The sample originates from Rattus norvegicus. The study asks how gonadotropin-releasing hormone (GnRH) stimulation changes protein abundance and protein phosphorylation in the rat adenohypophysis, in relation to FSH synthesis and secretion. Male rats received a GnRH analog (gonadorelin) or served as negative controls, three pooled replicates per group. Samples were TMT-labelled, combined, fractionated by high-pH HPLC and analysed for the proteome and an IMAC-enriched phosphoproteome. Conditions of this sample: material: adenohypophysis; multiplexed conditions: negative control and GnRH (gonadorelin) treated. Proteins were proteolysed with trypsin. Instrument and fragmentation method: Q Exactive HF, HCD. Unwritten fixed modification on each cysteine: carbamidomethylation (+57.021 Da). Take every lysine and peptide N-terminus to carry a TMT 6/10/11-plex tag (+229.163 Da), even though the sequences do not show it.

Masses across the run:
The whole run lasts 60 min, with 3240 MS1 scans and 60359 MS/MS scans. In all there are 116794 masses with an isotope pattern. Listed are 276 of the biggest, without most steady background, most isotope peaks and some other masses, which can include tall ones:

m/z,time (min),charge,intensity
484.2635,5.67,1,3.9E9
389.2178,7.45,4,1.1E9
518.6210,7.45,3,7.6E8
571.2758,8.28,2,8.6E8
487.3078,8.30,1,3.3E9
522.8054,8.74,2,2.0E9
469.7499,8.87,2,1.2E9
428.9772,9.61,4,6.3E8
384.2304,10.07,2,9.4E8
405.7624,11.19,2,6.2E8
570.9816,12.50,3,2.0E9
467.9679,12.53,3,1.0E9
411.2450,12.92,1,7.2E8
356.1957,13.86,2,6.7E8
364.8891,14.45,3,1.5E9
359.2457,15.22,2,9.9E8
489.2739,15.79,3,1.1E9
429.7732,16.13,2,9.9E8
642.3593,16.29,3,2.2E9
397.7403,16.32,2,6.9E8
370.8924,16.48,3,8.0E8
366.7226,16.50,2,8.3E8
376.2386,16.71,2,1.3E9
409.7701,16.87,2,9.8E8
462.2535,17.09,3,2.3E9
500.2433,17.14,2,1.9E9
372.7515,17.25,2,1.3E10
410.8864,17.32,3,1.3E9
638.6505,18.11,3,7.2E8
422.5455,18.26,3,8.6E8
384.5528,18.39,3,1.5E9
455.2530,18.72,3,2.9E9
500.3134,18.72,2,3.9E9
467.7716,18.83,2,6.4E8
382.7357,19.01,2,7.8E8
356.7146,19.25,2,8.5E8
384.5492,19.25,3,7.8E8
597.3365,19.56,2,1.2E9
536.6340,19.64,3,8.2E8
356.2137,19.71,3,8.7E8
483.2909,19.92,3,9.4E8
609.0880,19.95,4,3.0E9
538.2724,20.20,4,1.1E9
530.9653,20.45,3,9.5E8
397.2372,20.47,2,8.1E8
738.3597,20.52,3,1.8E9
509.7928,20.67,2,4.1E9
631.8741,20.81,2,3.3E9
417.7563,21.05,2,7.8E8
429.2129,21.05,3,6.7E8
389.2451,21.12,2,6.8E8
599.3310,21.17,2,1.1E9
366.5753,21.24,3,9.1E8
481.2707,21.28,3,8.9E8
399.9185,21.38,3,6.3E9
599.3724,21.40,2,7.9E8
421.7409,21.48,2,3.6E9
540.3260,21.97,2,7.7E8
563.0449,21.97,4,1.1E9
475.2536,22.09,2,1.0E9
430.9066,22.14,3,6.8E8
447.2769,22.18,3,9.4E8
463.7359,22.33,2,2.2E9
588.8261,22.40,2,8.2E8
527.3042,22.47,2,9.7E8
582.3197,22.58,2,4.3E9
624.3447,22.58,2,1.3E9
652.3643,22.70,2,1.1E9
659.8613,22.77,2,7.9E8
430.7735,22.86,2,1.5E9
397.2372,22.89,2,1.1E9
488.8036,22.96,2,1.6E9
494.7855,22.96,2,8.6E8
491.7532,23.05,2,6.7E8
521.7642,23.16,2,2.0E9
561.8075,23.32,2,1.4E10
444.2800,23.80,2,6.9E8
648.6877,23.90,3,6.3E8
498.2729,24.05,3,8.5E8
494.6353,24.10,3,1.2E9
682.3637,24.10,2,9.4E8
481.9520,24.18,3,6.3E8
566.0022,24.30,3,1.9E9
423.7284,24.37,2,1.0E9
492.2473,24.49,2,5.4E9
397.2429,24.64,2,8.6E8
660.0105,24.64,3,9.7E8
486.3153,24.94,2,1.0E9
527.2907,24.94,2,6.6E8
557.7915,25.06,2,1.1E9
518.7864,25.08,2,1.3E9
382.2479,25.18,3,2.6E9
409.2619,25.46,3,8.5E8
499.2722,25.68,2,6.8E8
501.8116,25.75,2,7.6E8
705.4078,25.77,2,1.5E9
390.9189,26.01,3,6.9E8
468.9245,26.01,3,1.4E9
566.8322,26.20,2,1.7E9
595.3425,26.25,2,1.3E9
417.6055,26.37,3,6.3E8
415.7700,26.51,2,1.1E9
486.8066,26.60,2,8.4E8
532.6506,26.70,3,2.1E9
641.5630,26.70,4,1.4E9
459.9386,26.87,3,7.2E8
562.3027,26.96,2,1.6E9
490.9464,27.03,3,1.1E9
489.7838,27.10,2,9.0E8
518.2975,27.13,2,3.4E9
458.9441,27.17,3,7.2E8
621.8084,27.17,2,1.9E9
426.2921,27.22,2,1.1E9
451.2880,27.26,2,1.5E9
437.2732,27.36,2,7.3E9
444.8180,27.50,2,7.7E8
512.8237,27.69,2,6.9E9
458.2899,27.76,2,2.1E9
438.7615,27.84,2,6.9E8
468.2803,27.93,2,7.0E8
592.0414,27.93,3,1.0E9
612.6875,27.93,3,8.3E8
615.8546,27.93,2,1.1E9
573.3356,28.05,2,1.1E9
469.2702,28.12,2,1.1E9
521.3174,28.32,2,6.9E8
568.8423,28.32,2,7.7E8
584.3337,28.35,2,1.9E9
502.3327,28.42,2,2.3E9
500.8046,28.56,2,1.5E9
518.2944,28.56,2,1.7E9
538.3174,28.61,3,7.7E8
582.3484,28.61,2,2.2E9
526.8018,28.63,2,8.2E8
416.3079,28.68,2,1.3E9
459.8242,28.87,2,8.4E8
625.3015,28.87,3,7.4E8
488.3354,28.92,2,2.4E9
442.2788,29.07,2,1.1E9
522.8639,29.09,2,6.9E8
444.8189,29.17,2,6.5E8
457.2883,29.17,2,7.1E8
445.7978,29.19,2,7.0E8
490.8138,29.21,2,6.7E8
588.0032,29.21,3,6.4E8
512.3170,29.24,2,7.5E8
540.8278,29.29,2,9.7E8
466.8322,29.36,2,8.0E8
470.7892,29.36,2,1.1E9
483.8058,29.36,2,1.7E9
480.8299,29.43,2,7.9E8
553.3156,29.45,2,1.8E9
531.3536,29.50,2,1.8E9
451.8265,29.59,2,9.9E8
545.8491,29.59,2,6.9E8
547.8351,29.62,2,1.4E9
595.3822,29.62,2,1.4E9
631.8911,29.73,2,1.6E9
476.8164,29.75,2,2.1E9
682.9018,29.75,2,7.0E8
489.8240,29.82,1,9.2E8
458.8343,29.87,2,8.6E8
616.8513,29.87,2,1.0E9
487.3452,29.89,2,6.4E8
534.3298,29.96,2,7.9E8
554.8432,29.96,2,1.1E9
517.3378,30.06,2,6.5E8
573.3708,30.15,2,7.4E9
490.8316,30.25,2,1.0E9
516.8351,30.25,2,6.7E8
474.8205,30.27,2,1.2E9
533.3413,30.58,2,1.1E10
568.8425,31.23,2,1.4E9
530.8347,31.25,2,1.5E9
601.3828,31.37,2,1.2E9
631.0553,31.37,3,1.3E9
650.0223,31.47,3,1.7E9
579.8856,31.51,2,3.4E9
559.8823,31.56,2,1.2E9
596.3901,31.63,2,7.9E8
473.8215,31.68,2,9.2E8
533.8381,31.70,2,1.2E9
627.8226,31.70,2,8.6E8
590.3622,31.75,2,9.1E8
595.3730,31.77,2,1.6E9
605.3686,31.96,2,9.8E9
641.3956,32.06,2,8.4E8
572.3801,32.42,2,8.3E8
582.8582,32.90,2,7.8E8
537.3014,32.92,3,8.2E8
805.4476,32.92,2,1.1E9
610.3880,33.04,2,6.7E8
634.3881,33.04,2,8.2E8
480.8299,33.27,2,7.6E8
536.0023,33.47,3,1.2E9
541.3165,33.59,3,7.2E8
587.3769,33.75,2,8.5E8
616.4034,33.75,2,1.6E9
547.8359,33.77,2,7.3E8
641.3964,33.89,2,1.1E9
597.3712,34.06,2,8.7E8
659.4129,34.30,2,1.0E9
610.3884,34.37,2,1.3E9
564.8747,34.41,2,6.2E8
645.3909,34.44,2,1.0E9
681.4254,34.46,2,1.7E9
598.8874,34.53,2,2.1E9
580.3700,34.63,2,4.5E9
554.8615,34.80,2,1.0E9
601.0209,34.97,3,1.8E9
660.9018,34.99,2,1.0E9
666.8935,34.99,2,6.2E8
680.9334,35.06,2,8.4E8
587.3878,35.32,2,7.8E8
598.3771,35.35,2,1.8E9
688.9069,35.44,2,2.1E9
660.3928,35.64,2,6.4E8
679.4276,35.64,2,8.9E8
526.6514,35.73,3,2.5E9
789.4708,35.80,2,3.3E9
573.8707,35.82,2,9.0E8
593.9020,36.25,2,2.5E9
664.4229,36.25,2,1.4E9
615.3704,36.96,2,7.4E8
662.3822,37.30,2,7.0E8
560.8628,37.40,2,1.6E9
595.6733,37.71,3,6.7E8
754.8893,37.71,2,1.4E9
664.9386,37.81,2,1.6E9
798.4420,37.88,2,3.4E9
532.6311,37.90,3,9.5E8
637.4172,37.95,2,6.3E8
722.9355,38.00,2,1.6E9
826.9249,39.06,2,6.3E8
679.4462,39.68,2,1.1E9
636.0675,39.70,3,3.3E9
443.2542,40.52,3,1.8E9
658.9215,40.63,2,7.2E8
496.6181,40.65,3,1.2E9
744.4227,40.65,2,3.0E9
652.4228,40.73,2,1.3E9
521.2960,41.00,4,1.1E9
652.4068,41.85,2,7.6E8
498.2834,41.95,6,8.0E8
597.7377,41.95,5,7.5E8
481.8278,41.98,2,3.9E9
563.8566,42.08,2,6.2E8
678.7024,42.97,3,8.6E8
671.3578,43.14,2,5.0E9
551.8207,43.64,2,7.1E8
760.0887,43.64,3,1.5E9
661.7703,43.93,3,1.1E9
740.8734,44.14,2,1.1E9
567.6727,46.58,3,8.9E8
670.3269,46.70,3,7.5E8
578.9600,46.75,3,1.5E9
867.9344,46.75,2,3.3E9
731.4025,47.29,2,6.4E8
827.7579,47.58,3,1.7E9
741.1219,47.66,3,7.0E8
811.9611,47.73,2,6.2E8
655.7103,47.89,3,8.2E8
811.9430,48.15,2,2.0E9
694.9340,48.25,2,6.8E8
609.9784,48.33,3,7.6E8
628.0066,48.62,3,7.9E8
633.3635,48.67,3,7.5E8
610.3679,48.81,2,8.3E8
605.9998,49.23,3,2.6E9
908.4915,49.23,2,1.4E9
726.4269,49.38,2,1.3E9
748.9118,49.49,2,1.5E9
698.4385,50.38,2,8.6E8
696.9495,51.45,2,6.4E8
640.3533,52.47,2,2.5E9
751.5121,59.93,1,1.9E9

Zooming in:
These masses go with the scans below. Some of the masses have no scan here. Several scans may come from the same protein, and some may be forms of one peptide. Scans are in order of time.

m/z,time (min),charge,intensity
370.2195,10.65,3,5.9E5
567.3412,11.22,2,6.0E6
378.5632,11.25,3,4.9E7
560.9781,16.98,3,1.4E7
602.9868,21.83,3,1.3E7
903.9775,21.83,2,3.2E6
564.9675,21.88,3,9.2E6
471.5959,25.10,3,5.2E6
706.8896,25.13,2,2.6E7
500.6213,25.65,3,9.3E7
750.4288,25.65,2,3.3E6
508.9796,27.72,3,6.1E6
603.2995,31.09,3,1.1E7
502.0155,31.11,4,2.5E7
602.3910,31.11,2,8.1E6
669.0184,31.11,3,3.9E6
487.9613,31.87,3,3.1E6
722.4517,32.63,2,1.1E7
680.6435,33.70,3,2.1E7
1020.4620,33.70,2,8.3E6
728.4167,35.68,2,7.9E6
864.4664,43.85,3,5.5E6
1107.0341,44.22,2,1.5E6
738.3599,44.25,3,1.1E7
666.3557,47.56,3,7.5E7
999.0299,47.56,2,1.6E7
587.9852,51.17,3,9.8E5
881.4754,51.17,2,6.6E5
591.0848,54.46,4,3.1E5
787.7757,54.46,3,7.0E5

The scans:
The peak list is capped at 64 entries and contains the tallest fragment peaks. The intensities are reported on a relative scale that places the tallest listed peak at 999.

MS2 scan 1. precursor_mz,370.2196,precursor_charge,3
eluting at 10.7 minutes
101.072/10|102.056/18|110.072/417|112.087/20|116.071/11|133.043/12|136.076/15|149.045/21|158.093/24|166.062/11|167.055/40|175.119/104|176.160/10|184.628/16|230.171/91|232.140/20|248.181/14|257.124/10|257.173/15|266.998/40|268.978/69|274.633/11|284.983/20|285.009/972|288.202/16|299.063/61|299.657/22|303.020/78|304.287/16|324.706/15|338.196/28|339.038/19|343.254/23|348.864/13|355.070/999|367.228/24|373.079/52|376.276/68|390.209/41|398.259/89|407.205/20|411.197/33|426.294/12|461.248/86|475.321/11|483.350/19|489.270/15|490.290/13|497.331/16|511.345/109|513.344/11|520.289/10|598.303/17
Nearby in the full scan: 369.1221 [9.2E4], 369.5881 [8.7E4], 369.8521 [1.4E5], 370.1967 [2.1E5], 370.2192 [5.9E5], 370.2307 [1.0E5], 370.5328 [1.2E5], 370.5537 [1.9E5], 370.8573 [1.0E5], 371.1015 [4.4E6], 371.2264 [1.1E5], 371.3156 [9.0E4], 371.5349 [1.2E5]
Top candidate: PALHASQR
ID confidence: secure
Source protein: 6-phosphofructo-2-kinase/fructose-2,6-bisphosphatase 4 (Pfkfb4, P25114)
Explained peaks: 110.07 [immonium H], 511.35 [b3], 175.12 [y1], 230.17 [intact tag], 398.26 [b2], 461.25 [y4], 390.21 [y3], 158.09 [y1-NH3], 299.66 [y5^2], 112.09 [immonium R-NH3], 483.35 [a3], 598.30 [y5], 324.71 [b4^2], 101.07 [immonium Q]

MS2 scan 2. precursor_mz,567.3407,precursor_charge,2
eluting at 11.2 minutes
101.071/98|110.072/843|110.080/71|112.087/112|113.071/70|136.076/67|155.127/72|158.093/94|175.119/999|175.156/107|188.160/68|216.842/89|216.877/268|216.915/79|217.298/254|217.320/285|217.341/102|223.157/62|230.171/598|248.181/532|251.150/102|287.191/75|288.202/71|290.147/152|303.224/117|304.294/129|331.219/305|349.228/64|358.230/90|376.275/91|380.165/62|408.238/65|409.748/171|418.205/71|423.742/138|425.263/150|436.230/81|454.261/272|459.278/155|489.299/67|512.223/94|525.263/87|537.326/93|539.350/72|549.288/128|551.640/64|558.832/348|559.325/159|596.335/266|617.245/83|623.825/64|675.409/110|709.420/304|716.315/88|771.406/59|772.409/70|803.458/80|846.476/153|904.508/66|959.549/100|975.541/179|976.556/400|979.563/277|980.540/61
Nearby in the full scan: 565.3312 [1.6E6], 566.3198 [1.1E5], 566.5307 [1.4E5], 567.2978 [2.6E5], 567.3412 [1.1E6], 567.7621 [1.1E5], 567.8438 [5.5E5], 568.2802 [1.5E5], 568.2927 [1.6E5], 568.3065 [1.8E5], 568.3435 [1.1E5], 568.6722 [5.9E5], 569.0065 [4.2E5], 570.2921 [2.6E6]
Top candidate: TQHLHLR
ID confidence: probable
Source protein: Leukotriene A-4 hydrolase (Lta4h, P30349)
Explained peaks: 175.12 [y1], 110.07 [immonium H], 230.17 [intact tag], 558.83 [precursor-NH3^2], 331.22 [b1], 709.42 [b4], 596.34 [b3], 459.28 [b2], 846.48 [b5], 425.26 [y3], 423.74 [b5^2], 303.22 [a1], 112.09 [immonium R-NH3], 675.41 [y5], 251.15 [int(HL)], 959.55 [b6], 101.07 [immonium Q], 158.09 [y1-NH3], 803.46 [y6], 288.20 [y2], 408.24 [y3-NH3], 223.16 [int(HL-CO)]

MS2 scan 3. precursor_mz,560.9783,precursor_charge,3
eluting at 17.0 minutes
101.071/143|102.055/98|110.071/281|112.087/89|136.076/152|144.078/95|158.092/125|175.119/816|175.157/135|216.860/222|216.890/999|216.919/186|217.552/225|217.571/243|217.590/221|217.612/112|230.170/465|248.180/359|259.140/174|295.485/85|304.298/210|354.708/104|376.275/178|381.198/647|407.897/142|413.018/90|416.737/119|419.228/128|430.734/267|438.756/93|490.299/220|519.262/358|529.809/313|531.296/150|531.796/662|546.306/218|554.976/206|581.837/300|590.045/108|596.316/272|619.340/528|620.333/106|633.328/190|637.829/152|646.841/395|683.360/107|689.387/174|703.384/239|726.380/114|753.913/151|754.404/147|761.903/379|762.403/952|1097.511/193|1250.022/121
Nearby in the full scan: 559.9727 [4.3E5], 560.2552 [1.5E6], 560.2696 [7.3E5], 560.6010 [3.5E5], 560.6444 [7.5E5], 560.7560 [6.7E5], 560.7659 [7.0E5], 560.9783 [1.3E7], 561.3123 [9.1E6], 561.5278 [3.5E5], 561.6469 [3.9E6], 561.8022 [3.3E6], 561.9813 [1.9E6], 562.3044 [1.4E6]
Top candidate: SSDKADETLTR
ID confidence: secure
Source protein: RNA helicase (Ddx50, D3ZG48)
Explained peaks: 175.12 [y1], 531.80 [b6^2], 619.34 [y5], 230.17 [intact tag], 646.84 [b8^2], 519.26 [b3], 581.84 [y8^2], 596.32 [b7^2], 703.38 [b9^2], 490.30 [y4], 554.98 [precursor-H2O^3], 259.14 [y2-NH3], 753.91 [b10^2], 158.09 [y1-NH3], 102.06 [immonium E], 112.09 [immonium R-NH3]

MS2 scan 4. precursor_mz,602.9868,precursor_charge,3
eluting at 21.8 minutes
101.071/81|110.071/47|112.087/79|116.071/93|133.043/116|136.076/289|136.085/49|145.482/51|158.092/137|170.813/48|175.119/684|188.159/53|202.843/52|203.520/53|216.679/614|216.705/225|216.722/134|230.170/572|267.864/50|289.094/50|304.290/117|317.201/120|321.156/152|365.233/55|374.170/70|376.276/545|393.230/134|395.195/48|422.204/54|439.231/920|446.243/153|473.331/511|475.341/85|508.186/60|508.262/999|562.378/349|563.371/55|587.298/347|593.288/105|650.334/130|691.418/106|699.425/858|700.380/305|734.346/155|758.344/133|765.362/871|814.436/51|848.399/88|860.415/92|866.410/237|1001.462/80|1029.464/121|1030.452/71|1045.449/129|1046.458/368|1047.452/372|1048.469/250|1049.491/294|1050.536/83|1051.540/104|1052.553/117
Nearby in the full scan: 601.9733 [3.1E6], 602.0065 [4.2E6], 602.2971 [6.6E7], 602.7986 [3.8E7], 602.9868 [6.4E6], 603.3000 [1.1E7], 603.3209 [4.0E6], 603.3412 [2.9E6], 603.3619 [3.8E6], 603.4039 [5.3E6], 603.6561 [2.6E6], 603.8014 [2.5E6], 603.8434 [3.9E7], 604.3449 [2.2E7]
Top candidate: NQDLCQQESVK
ID confidence: probable
Source protein: Protein disulfide-isomerase A5 (Pdia5, Q5I0H9)
Explained peaks: 230.17 [intact tag], 376.28 [y1], 562.38 [y3], 587.30 [b3], 700.38 [b4], 133.04 [immonium C(cam)], 691.42 [y4], 860.42 [b5], 475.34 [y2], 101.07 [immonium Q]
Another precursor seems to contribute: SEGFDTYR (2+, m/z 602.30): 175.12 [y1], 439.23 [y3], 446.24 [b2], 650.33 [b4], 758.34 [y6], 765.36 [b5], 866.41 [b6]

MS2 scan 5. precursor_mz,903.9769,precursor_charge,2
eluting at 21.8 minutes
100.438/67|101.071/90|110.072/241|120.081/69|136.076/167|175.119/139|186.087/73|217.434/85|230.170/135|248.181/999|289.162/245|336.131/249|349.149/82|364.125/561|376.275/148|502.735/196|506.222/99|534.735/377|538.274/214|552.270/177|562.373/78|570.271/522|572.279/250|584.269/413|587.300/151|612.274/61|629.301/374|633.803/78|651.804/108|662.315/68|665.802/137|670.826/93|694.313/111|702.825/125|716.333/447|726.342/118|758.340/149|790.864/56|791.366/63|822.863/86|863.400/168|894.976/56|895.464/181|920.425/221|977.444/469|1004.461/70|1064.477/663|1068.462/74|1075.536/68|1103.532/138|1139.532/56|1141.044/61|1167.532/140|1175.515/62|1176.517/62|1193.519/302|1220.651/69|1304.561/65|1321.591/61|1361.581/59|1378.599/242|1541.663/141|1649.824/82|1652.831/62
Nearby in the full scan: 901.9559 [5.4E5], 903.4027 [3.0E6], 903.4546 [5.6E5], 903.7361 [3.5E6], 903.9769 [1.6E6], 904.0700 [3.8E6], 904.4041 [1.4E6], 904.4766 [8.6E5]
The same neutral mass as scan 4, in a different charge state and at about the same time. The peaks in common include that scan's b3, y1 and y3.
Top candidate: NQDLCQQESVK
ID confidence: probable
Source protein: Protein disulfide-isomerase A5 (Pdia5, Q5I0H9)
Explained peaks: 570.27 [b3-NH3], 895.46 [precursor-NH3^2], 587.30 [b3], 376.28 [y1], 230.17 [intact tag], 101.07 [immonium Q], 562.37 [y3], 1220.65 [y8], 894.98 [precursor-H2O^2]

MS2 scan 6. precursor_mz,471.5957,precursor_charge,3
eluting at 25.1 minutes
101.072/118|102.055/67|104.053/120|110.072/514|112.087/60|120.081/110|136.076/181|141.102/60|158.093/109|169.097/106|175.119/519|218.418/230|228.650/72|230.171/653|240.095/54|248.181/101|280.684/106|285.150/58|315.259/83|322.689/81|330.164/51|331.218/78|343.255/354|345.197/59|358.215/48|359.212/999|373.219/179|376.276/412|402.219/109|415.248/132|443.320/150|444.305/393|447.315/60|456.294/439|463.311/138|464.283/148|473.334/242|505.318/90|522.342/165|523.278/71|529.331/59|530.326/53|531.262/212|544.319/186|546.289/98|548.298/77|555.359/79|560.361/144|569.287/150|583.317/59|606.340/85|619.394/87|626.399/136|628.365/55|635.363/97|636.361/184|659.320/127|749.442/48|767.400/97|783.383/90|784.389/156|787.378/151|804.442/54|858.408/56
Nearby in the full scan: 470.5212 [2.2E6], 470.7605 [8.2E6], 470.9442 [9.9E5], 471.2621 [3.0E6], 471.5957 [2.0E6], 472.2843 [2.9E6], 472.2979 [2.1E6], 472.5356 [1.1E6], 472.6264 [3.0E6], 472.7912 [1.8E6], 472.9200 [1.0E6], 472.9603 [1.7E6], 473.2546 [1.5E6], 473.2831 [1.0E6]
Top candidate: N(+0.98)GEQQAVPALR
ID confidence: secure
Source protein: Protein disulfide-isomerase A5 (Pdia5, Q5I0H9)
Explained peaks: 230.17 [intact tag], 175.12 [y1], 456.29 [y4], 531.26 [b3], 787.38 [b5], 626.40 [y6], 659.32 [b4], 101.07 [immonium Q], 402.22 [b2], 158.09 [y1-NH3], 555.36 [y5], 228.65 [y4^2], 102.06 [immonium E], 112.09 [immonium R-NH3], 345.20 [b1], 858.41 [b6]

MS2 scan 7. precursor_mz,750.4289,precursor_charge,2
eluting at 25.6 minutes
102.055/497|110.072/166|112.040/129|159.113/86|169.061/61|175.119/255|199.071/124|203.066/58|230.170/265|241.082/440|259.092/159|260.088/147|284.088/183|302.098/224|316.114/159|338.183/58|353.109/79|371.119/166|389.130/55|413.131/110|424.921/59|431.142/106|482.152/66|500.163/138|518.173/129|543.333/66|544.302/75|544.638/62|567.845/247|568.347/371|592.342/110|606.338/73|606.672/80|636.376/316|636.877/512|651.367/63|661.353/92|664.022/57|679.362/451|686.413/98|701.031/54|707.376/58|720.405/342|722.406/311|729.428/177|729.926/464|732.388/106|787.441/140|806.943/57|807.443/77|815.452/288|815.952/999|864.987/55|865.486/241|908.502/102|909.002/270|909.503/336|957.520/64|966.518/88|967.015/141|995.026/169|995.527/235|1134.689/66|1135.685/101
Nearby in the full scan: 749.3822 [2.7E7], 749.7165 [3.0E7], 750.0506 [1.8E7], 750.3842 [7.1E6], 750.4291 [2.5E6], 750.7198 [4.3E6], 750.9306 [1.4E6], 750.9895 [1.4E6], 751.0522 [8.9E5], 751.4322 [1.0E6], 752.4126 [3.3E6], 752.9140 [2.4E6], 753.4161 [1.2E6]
Top candidate: DVVHIDSEK
ID confidence: probable
Source protein: Protein disulfide-isomerase A5 (Pdia5, Q5I0H9)
Explained peaks: 102.06 [immonium E], 230.17 [intact tag], 995.53 [b7], 110.07 [immonium H], 908.50 [b6], 543.33 [b3], 957.52 [y6], 707.38 [y4]

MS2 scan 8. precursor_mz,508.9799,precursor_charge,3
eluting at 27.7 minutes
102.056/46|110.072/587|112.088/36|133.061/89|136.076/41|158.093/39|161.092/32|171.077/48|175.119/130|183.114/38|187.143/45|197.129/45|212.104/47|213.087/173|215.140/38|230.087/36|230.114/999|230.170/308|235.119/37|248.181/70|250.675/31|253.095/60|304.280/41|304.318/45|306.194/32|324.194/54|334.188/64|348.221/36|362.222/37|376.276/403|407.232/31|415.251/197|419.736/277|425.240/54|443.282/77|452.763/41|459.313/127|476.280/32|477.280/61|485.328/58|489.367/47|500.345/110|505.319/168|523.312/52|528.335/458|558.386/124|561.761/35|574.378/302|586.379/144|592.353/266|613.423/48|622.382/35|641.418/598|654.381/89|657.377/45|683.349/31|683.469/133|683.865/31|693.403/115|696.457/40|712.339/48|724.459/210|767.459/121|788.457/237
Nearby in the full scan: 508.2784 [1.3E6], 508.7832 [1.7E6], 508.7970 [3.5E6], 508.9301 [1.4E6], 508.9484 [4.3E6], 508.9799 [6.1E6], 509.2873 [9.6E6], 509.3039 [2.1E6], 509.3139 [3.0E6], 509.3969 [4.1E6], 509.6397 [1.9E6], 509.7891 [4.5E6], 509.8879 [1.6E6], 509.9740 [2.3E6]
Top candidate: AAITHDIPTK
ID confidence: probable
Source protein: Golgin-45 (Blzf1, Q6AYB8)
Explained peaks: 110.07 [immonium H], 376.28 [y1], 230.17 [intact tag], 574.38 [y3], 419.74 [b6^2], 586.38 [b4], 459.31 [y2-H2O], 558.39 [a4], 485.33 [b3], 362.22 [b5^2], 476.28 [b7^2]

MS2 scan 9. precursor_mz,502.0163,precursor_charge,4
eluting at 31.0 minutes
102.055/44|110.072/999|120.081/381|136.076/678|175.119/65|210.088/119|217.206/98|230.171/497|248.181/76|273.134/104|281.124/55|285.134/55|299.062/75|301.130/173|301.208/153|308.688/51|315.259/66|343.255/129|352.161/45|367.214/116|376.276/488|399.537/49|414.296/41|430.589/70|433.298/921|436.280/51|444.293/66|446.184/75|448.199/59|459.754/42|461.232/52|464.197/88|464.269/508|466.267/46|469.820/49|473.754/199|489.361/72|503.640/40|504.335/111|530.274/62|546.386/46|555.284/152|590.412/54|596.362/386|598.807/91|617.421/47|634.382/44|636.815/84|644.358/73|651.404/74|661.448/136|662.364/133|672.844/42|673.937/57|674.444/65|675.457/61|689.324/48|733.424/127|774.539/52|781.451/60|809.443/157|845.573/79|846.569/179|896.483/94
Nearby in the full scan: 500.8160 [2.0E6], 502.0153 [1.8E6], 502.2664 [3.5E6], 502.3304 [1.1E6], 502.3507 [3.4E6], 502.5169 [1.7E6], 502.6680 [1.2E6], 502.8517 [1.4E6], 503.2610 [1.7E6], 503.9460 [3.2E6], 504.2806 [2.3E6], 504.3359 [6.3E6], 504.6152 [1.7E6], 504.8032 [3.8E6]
Top candidate: AYPTFHYYHYGK
ID confidence: secure
Source protein: Protein disulfide-isomerase A5 (Pdia5, Q5I0H9)
Explained peaks: 110.07 [immonium H], 433.30 [y2], 136.08 [immonium Y], 464.27 [b2], 230.17 [intact tag], 376.28 [y1], 596.36 [y3], 120.08 [immonium F], 473.75 [b6^2], 301.13 [int(HY)], 809.44 [b5], 301.21 [b1], 555.28 [b7^2], 662.36 [b4], 733.42 [y4], 367.21 [y4^2], 273.13 [int(HY-CO)], 896.48 [y5], 598.81 [y7^2], 464.20 [int(HYY)], 636.82 [b8^2], 644.36 [b4-H2O], 530.27 [y6^2], 781.45 [a5], 448.20 [int(FHY)], 285.13 [int(FH)], 436.28 [a2], 399.54 [y7^3]

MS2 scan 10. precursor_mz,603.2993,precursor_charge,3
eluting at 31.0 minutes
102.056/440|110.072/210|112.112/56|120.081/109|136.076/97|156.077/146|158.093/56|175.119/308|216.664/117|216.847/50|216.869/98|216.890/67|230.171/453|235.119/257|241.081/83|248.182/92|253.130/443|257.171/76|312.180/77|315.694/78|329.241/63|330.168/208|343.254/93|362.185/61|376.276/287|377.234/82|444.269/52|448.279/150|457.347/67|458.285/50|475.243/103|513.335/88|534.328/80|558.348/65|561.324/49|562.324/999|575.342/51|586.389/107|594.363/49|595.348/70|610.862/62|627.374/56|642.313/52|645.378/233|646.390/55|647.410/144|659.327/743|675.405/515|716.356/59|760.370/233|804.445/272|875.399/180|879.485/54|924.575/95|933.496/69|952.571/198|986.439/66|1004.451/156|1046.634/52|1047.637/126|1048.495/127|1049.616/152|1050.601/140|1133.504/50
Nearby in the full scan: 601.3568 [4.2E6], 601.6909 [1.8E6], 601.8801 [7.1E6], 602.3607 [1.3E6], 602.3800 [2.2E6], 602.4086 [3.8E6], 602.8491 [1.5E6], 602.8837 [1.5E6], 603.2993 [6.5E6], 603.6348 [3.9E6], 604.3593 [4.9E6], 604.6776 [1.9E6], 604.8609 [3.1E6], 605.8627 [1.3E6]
Top candidate: FANIEEDTPSYHR
ID confidence: secure
Source protein: EFR3 homolog A (Efr3a, A0ABK0LXL3)
Explained peaks: 562.32 [b3], 659.33 [y5], 675.41 [b4], 230.17 [intact tag], 102.06 [immonium E], 175.12 [y1], 804.45 [b5], 760.37 [y6], 110.07 [immonium H], 330.17 [y5^2], 875.40 [y7], 1004.45 [y8], 448.28 [b2], 647.41 [a4], 1048.50 [b7], 120.08 [immonium F], 475.24 [y3], 136.08 [immonium Y], 377.23 [b1], 534.33 [a3], 312.18 [y2], 933.50 [b6], 986.44 [y8-H2O], 158.09 [y1-NH3], 1133.50 [y9]

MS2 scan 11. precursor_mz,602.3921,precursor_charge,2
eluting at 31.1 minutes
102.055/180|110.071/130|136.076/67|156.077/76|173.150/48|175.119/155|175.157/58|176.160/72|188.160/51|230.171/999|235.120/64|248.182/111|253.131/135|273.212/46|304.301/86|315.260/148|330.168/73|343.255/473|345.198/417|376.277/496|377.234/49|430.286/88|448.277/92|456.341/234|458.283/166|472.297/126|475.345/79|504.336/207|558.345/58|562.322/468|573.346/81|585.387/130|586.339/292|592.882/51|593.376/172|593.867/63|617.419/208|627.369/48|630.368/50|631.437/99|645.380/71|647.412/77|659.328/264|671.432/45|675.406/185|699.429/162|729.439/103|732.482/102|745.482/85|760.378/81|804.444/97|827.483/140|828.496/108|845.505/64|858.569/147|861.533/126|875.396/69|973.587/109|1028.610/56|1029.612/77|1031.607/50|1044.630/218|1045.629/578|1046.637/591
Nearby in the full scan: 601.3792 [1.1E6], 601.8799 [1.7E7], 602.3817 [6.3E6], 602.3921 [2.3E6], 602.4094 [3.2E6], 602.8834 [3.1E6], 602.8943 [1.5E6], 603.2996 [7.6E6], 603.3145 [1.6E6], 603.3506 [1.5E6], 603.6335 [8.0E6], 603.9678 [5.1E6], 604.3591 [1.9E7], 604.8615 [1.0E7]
Top candidate: LETGVVK
ID confidence: secure
Source protein: Neuronal migration protein doublecortin (Dcx, Q9ESI7)
Explained peaks: 230.17 [intact tag], 376.28 [y1], 343.26 [b1], 102.06 [immonium E], 315.26 [a1], 472.30 [b2], 861.53 [y6], 729.44 [b5], 732.48 [y5], 631.44 [y4], 573.35 [b3], 475.35 [y2], 630.37 [b4]
Another precursor seems to contribute: FANIEEDTPSYHR (3+, m/z 603.30): 175.12 [y1], 448.28 [b2], 562.32 [b3], 659.33 [y5], 675.41 [b4], 760.38 [y6], 804.44 [b5]

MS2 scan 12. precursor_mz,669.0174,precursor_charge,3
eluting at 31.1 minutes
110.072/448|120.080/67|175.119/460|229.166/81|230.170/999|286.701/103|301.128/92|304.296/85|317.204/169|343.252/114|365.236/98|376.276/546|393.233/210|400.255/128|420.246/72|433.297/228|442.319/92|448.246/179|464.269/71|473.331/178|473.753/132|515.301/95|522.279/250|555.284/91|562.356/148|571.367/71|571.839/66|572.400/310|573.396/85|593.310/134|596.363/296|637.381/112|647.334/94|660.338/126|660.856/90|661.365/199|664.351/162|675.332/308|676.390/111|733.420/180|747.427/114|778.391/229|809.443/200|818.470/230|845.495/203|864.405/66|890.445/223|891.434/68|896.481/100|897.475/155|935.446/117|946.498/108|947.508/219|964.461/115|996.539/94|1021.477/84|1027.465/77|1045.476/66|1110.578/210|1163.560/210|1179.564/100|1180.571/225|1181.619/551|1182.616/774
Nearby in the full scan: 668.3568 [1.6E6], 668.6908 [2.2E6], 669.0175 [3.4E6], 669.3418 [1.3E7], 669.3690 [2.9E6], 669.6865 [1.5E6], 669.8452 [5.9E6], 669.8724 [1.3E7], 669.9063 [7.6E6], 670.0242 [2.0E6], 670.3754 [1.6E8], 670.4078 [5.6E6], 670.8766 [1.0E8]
The same neutral mass as scan 9, at another charge and at about the same time. Recurring here: scan 9's b5, b6^2, b7^2, y1, y2, y3, y4 and y5.
Top candidate: AYPTFHYYHYGK
ID confidence: secure
Source protein: Protein disulfide-isomerase A5 (Pdia5, Q5I0H9)
Explained peaks: 230.17 [intact tag], 376.28 [y1], 110.07 [immonium H], 596.36 [y3], 433.30 [y2], 809.44 [b5], 733.42 [y4], 473.75 [b6^2], 946.50 [b6], 896.48 [y5], 555.28 [b7^2], 464.27 [b2], 120.08 [immonium F]

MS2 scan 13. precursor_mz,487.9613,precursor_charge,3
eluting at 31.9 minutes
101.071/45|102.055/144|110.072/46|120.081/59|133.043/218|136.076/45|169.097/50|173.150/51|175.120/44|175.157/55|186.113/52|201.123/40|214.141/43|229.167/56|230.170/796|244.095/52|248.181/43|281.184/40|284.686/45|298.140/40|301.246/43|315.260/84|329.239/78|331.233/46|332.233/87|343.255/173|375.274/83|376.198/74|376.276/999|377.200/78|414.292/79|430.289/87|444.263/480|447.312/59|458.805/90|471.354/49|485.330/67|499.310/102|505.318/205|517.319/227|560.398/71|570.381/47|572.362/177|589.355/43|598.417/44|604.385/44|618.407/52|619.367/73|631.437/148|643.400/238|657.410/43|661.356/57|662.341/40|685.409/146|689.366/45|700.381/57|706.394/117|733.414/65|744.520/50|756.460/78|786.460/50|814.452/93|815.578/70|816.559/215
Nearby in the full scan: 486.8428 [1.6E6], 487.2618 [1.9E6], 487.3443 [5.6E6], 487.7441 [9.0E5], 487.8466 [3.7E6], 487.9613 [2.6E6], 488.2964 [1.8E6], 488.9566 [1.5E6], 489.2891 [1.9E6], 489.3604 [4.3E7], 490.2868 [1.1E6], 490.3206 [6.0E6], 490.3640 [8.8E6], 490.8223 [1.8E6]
Top candidate: TLQALSNEK
ID confidence: probable
Source protein: Neuronal migration protein doublecortin (Dcx, Q9ESI7)
Explained peaks: 376.28 [y1], 230.17 [intact tag], 643.40 [b4], 505.32 [y2], 572.36 [b3], 102.06 [immonium E], 706.39 [y4], 619.37 [y3], 101.07 [immonium Q], 689.37 [y4-NH3]

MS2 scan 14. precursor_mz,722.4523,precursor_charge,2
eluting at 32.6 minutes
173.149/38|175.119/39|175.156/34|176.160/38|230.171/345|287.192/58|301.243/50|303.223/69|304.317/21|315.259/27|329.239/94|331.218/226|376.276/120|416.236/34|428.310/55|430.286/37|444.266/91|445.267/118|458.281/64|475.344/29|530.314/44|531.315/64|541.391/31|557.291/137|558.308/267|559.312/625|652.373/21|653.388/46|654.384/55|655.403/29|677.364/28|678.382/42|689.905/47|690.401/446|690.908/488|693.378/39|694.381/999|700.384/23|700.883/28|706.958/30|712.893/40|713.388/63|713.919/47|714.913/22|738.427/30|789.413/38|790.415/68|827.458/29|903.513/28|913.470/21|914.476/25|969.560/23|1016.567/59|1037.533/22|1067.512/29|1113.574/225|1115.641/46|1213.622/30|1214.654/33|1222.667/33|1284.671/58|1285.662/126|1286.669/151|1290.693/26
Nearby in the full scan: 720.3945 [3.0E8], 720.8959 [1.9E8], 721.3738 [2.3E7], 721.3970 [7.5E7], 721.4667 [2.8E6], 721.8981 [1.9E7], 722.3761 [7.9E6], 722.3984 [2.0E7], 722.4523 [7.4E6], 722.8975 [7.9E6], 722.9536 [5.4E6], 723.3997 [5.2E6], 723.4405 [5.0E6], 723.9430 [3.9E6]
Top candidate: VVINGQEVK
ID confidence: uncertain
Source protein: Leukotriene A-4 hydrolase (Lta4h, P30349), if the peptide is right
Explained peaks: 230.17 [intact tag], 376.28 [y1], 329.24 [b1], 428.31 [b2], 301.24 [a1], 541.39 [b3], 475.34 [y2], 903.51 [y6], 969.56 [b7]

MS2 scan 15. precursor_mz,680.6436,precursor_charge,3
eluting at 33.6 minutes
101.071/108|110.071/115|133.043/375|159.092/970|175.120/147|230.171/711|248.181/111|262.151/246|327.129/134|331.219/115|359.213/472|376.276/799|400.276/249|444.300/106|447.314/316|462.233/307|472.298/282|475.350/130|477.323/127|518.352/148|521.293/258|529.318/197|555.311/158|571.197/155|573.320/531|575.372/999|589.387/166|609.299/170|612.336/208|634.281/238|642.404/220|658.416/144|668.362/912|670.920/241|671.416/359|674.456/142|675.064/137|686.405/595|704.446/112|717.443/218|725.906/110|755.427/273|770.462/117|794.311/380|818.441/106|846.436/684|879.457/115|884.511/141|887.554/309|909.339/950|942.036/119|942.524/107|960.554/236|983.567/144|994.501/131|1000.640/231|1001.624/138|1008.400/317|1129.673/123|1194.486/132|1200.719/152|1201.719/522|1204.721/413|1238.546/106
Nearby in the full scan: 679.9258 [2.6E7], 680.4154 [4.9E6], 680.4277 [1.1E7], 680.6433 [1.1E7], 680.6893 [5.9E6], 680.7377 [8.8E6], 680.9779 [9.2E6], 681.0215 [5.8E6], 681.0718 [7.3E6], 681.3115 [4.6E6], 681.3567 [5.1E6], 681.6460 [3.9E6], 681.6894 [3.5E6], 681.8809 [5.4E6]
Top candidate: GQGTICWVDCGDAESR
ID confidence: secure
Source protein: Protein disulfide-isomerase A5 (Pdia5, Q5I0H9)
Explained peaks: 159.09 [immonium W], 909.34 [y8], 230.17 [intact tag], 846.44 [b6], 686.41 [b5], 573.32 [b4], 794.31 [y7], 133.04 [immonium C(cam)], 1008.40 [y9], 462.23 [y4], 262.15 [y2], 634.28 [y6], 555.31 [b4-H2O], 175.12 [y1], 1194.49 [y10], 101.07 [immonium Q], 818.44 [a6]
Another precursor seems to contribute: EIGIQNVK (2+, m/z 679.93): 376.28 [y1], 472.30 [b2], 529.32 [b3], 589.39 [y3], 642.40 [b4], 717.44 [y4], 770.46 [b5], 884.51 [b6], 887.55 [y6], 1000.64 [y7]

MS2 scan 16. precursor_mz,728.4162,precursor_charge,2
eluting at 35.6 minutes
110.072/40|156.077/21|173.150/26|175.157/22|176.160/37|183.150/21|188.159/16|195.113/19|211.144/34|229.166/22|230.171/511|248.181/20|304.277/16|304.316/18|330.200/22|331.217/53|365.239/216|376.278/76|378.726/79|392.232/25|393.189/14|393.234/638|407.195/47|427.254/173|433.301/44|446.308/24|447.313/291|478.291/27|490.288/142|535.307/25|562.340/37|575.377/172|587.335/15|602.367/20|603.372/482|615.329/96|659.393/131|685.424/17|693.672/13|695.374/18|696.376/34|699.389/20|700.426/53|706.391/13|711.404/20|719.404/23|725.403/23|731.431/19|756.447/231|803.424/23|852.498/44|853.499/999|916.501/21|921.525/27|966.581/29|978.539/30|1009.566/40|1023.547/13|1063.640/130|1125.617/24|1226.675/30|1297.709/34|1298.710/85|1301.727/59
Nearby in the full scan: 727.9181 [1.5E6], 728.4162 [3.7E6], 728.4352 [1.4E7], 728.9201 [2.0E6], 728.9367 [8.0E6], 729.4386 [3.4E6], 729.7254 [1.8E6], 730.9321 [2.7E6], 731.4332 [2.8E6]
Top candidate: TFGPVYEGK
ID confidence: probable
Source protein: RNA helicase (Ddx50, D3ZG48)
Explained peaks: 230.17 [intact tag], 376.28 [y1], 331.22 [b1], 433.30 [y2], 562.34 [y3], 978.54 [y7], 478.29 [b2], 921.53 [y6], 535.31 [b3], 1125.62 [y8], 725.40 [y4], 719.40 [precursor-H2O^2], 731.43 [b5], 1023.55 [b7]
Another precursor seems to contribute: YPIPPPDAK (2+, m/z 728.44): 447.31 [y2], 490.29 [b2], 603.37 [b3], 659.39 [y4], 700.43 [b4], 756.45 [y5], 853.50 [y6], 966.58 [y7], 1063.64 [y8]

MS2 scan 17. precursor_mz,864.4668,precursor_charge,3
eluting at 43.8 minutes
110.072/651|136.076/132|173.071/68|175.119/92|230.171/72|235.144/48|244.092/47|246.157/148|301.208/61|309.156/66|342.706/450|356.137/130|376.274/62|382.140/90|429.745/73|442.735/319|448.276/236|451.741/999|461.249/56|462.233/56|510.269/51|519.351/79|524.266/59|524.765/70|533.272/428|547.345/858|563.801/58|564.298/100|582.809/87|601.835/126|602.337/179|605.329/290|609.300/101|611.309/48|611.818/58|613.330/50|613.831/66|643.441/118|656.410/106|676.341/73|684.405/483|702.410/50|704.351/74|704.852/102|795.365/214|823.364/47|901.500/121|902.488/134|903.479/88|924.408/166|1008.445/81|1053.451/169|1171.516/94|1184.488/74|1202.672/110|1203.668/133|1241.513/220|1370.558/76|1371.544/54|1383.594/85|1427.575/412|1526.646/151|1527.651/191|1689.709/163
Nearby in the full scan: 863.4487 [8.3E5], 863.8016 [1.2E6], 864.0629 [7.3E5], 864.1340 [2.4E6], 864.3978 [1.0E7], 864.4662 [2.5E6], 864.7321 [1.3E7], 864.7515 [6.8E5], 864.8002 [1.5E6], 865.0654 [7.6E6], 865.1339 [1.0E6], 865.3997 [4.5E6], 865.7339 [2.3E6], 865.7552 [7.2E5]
Top candidate: unidentified

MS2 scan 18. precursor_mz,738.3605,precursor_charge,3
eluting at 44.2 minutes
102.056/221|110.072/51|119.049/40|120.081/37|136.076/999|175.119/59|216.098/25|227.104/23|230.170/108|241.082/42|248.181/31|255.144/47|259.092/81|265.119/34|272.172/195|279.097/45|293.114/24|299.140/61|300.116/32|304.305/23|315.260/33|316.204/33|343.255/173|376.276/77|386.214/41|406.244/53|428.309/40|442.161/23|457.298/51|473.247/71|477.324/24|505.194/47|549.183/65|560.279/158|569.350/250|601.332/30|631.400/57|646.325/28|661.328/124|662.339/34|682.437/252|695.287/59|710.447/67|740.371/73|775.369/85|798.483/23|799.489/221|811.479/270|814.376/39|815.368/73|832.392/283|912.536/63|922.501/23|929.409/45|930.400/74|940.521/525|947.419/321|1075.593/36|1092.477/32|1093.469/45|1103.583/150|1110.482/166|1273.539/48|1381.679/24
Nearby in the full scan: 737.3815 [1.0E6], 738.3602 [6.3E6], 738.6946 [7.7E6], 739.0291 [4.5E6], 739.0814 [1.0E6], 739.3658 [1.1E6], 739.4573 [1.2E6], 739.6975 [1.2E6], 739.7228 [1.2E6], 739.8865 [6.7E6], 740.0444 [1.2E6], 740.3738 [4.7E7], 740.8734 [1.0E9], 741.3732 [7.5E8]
Top candidate: LPEIEEYYDGNTSSNPR
ID confidence: secure
Source protein: RNA helicase (Ddx50, D3ZG48)
Explained peaks: 136.08 [immonium Y], 940.52 [b6], 947.42 [y9], 832.39 [y8], 811.48 [b5], 682.44 [b4], 569.35 [b3], 102.06 [immonium E], 272.17 [y2], 343.26 [b1], 1110.48 [y10], 560.28 [y5], 1103.58 [b7], 661.33 [y6], 230.17 [intact tag], 775.37 [y7], 259.09 [int(EE)], 930.40 [y9-NH3], 815.37 [y8-NH3], 473.25 [y4], 175.12 [y1], 1273.54 [y11], 255.14 [y2-NH3], 929.41 [y9-H2O], 279.10 [int(YD)], 241.08 [int(EE-H2O)], 386.21 [y3], 814.38 [y8-H2O], 1075.59 [a7], 265.12 [int(EY-CO)], 315.26 [a1], 1092.48 [y10-H2O], 216.10 [int(NT)], 1381.68 [b9], 293.11 [int(EY)], 227.10 [int(PE)], 922.50 [b6-H2O], 442.16 [int(YYD)]

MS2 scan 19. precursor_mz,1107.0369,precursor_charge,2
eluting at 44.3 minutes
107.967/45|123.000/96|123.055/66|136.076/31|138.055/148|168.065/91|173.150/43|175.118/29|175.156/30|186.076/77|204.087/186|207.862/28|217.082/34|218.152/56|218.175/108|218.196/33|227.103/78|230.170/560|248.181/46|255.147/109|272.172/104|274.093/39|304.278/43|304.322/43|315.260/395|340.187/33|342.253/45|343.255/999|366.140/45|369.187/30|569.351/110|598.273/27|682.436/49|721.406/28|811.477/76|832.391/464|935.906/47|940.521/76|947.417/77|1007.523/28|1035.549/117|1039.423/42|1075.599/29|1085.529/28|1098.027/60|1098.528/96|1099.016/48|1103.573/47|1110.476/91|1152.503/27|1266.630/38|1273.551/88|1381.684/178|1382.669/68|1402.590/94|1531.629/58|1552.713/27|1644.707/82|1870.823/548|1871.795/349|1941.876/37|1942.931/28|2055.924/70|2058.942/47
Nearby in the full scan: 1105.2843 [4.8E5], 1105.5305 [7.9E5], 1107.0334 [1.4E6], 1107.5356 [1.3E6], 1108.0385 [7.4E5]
The same neutral mass as scan 18, at another charge and at about the same time. Recurring here: scan 18's b7, b9, y1, y2, y8, y9, y10 and y11.
Top candidate: LPEIEEYYDGNTSSNPR
ID confidence: secure
Source protein: RNA helicase (Ddx50, D3ZG48)
Explained peaks: 343.26 [b1], 230.17 [intact tag], 1870.82 [y16], 832.39 [y8], 315.26 [a1], 1381.68 [b9], 569.35 [b3], 255.15 [y2-NH3], 272.17 [y2], 1098.53 [precursor-NH3^2], 1402.59 [y12], 1110.48 [y10], 1273.55 [y11], 1644.71 [y14], 227.10 [int(PE)], 947.42 [y9], 811.48 [b5], 940.52 [b6], 1098.03 [precursor-H2O^2], 1531.63 [y13], 682.44 [b4], 1103.57 [b7], 935.91 [y16^2], 1266.63 [b8], 1941.88 [b15], 340.19 [int(PEI)], 136.08 [immonium Y], 369.19 [y3-NH3], 175.12 [y1], 598.27 [int(PEIEE)], 1552.71 [b11]

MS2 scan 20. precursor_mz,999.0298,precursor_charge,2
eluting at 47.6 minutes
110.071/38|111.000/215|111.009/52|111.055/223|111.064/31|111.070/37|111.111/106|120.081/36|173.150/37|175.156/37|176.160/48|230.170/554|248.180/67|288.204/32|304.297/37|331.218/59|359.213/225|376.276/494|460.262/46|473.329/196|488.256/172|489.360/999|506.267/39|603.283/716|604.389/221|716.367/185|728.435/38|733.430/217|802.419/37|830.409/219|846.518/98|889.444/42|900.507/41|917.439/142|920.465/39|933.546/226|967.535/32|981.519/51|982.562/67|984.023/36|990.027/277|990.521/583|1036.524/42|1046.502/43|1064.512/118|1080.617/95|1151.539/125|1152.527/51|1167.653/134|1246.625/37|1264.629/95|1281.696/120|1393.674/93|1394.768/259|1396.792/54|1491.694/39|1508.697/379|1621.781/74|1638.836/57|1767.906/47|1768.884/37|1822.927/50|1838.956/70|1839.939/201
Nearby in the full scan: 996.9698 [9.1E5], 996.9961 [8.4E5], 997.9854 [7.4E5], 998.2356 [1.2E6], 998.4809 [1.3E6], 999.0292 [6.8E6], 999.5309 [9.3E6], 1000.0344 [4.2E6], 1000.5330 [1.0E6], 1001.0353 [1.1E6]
Top candidate: EEDLNSFSIEDLK
ID confidence: secure
Source protein: Leukotriene A-4 hydrolase (Lta4h, P30349)
Explained peaks: 489.36 [y2], 603.28 [b3], 990.52 [precursor-NH3^2], 230.17 [intact tag], 376.28 [y1], 1508.70 [b11], 990.03 [precursor-H2O^2], 1394.77 [y10], 933.55 [y6], 359.21 [b1], 604.39 [y3], 830.41 [b5], 733.43 [y4], 716.37 [b4], 488.26 [b2], 917.44 [b6], 1167.65 [y8], 1151.54 [b8], 1281.70 [y9], 1064.51 [b7], 846.52 [y5], 1264.63 [b9], 1080.62 [y7], 1393.67 [b10], 1621.78 [b12], 331.22 [a1], 1638.84 [y12], 460.26 [a2], 1046.50 [b7-H2O], 889.44 [a6], 1246.63 [b9-H2O], 802.42 [a5], 120.08 [immonium F]

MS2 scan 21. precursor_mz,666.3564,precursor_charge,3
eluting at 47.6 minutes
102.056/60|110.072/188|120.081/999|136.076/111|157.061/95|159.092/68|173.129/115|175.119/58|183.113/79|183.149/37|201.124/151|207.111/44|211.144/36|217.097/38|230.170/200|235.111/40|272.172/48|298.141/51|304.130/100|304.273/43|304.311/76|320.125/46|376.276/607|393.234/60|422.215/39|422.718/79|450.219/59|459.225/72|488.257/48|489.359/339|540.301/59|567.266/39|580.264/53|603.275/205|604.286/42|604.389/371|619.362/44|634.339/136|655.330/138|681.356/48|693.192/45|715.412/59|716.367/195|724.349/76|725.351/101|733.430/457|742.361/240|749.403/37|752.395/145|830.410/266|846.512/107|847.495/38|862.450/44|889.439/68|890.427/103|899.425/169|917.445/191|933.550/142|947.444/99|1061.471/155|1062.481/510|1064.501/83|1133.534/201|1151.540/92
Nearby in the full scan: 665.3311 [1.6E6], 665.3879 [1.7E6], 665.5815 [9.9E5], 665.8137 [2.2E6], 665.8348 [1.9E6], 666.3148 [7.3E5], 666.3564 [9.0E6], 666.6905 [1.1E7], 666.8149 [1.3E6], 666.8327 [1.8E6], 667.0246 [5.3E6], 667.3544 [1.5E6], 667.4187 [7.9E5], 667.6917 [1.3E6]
Same neutral mass as scan 20, in a different charge state and at about the same time. Shared peaks include scan 20's b7, b8, y1, y2, y3, y4, y5 and y6.
Top candidate: EEDLNSFSIEDLK
ID confidence: secure
Source protein: Leukotriene A-4 hydrolase (Lta4h, P30349)
Explained peaks: 120.08 [immonium F], 376.28 [y1], 733.43 [y4], 604.39 [y3], 489.36 [y2], 830.41 [b5], 603.28 [b3], 1133.53 [b8-H2O], 230.17 [intact tag], 716.37 [b4], 917.45 [b6], 899.43 [b6-H2O], 201.12 [int(SI)], 933.55 [y6], 173.13 [int(SI-CO)], 846.51 [y5], 1151.54 [b8], 1064.50 [b7], 183.11 [int(SI-H2O)], 102.06 [immonium E], 715.41 [y4-H2O], 488.26 [b2]

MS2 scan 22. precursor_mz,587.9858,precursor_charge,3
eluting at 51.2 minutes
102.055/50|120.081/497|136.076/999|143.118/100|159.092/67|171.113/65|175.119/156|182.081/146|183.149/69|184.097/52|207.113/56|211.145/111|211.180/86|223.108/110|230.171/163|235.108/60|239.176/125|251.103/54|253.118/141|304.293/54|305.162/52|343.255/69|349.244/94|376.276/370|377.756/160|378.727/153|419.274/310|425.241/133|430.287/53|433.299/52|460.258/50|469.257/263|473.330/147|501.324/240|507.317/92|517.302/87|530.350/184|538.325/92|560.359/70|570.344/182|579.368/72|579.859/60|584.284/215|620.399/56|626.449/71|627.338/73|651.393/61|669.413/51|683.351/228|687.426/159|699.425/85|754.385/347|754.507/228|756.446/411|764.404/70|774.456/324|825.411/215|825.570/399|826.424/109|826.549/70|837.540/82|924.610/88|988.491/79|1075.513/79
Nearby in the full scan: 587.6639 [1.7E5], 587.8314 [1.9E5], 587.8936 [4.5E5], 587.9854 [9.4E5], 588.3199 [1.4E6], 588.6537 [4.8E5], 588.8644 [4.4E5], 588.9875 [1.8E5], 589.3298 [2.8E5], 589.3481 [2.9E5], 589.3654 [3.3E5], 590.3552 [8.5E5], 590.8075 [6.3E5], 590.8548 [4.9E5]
Top candidate: SLASVSYAAVDFFR
ID confidence: secure
Source protein: RNA helicase (Ddx50, D3ZG48)
Explained peaks: 136.08 [immonium Y], 120.08 [immonium F], 756.45 [b6-H2O], 754.39 [y6], 774.46 [b6], 469.26 [y3], 501.32 [b3], 683.35 [y5], 584.28 [y4], 570.34 [b4-H2O], 230.17 [intact tag], 687.43 [b5], 175.12 [y1], 473.33 [a3], 223.11 [int(SY-CO)], 143.12 [int(AV-CO)], 1075.51 [y9], 988.49 [y8], 171.11 [int(AV)], 235.11 [int(YA)], 207.11 [int(YA-CO)], 251.10 [int(SY)], 430.29 [b2], 305.16 [y2-NH3], 669.41 [b5-H2O]

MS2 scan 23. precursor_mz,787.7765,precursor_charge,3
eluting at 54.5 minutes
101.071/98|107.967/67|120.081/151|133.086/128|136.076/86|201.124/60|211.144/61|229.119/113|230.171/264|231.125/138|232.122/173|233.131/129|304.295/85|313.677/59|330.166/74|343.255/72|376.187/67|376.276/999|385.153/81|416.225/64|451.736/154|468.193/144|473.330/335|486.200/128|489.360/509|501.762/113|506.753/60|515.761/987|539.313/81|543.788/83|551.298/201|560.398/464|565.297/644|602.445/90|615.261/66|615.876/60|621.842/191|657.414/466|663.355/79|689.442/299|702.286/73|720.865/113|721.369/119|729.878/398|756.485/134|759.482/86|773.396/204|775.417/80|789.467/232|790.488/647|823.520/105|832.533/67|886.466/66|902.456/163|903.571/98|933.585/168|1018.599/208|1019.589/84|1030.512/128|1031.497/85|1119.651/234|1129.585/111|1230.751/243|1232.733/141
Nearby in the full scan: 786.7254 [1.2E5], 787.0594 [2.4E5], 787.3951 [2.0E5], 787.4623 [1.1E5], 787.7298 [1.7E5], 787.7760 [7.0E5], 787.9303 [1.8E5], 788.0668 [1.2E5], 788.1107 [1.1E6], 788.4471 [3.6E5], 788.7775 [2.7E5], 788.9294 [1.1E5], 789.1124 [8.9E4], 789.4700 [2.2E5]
Top candidate: TAHSFEQVLTDITEAIK
ID confidence: secure
Source protein: Neuronal migration protein doublecortin (Dcx, Q9ESI7) (or a close relative)
Explained peaks: 376.28 [y1], 515.76 [b7^2], 790.49 [y5], 565.30 [b8^2], 489.36 [y2], 560.40 [y3], 729.88 [b11^2], 689.44 [y4], 230.17 [intact tag], 1119.65 [y8], 1018.60 [y7], 621.84 [b9^2], 902.46 [b6], 451.74 [b6^2], 120.08 [immonium F], 1232.73 [y9], 1030.51 [b7], 721.37 [b11-NH3^2], 229.12 [int(DI)], 720.87 [b11-H2O^2], 1129.59 [b8], 101.07 [immonium Q], 903.57 [y6], 539.31 [b3], 663.36 [b10-H2O^2], 330.17 [int(LTD)], 506.75 [b7-H2O^2], 201.12 [int(DI-CO)], 313.68 [b4^2]

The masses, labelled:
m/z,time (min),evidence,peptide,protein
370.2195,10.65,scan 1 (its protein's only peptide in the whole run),PALHASQR,Pfkfb4 (rests on one peptide)
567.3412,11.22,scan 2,TQHLHLR,Lta4h
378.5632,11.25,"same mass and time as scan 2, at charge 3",TQHLHLR,Lta4h
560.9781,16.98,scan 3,SSDKADETLTR,Ddx50
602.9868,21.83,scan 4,NQDLCQQESVK,Pdia5
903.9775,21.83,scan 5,NQDLCQQESVK,Pdia5
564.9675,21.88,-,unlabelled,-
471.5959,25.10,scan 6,N(+0.98)GEQQAVPALR,Pdia5
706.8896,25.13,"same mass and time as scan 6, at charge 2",N(+0.98)GEQQAVPALR,Pdia5
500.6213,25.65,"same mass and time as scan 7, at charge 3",DVVHIDSEK,Pdia5
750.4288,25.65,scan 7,DVVHIDSEK,Pdia5
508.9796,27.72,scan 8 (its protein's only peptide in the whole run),AAITHDIPTK,Blzf1 (rests on one peptide)
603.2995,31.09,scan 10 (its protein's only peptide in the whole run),FANIEEDTPSYHR,Efr3a (rests on one peptide)
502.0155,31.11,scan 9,AYPTFHYYHYGK,Pdia5
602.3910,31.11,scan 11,LETGVVK,Dcx
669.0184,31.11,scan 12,AYPTFHYYHYGK,Pdia5
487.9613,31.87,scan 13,TLQALSNEK,Dcx
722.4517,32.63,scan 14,VVINGQEVK (only a guess),"Lta4h, if the peptide is right"
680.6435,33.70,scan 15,GQGTICWVDCGDAESR,Pdia5
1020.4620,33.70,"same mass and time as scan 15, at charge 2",GQGTICWVDCGDAESR,Pdia5
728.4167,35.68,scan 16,TFGPVYEGK,Ddx50
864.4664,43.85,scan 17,unlabelled,-
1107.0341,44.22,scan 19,LPEIEEYYDGNTSSNPR,Ddx50
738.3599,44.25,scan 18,LPEIEEYYDGNTSSNPR,Ddx50
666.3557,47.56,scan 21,EEDLNSFSIEDLK,Lta4h
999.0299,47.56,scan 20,EEDLNSFSIEDLK,Lta4h
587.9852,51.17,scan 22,SLASVSYAAVDFFR,Ddx50
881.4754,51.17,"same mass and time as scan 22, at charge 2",SLASVSYAAVDFFR,Ddx50
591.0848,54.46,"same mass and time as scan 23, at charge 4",TAHSFEQVLTDITEAIK,Dcx (or a close relative)
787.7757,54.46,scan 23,TAHSFEQVLTDITEAIK,Dcx (or a close relative)

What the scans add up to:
- Scans 2, 20 and 21: 2 peptides of Leukotriene A-4 hydrolase (Lta4h, P30349). These scans cover residues 19-25 and 481-493 of its 611 residues. Scan 14 may belong here too.
- Scans 3, 16, 18, 19 and 22: 4 peptides of RNA helicase (Ddx50, D3ZG48). These scans cover residues 119-129, 164-172, 530-543 and 658-674 of its 734 residues.
- Scans 4, 5, 6, 7, 9, 12 and 15: 5 peptides of Protein disulfide-isomerase A5 (Pdia5, Q5I0H9). These scans cover residues 74-89, 150-158, 358-368 and 459-481 of its 517 residues.
- Scans 11, 13 and 23: 3 peptides of Neuronal migration protein doublecortin (Dcx, Q9ESI7). These scans cover residues 42-50 and 203-226 of its 365 residues. 1 of the peptides could also come from a close relative.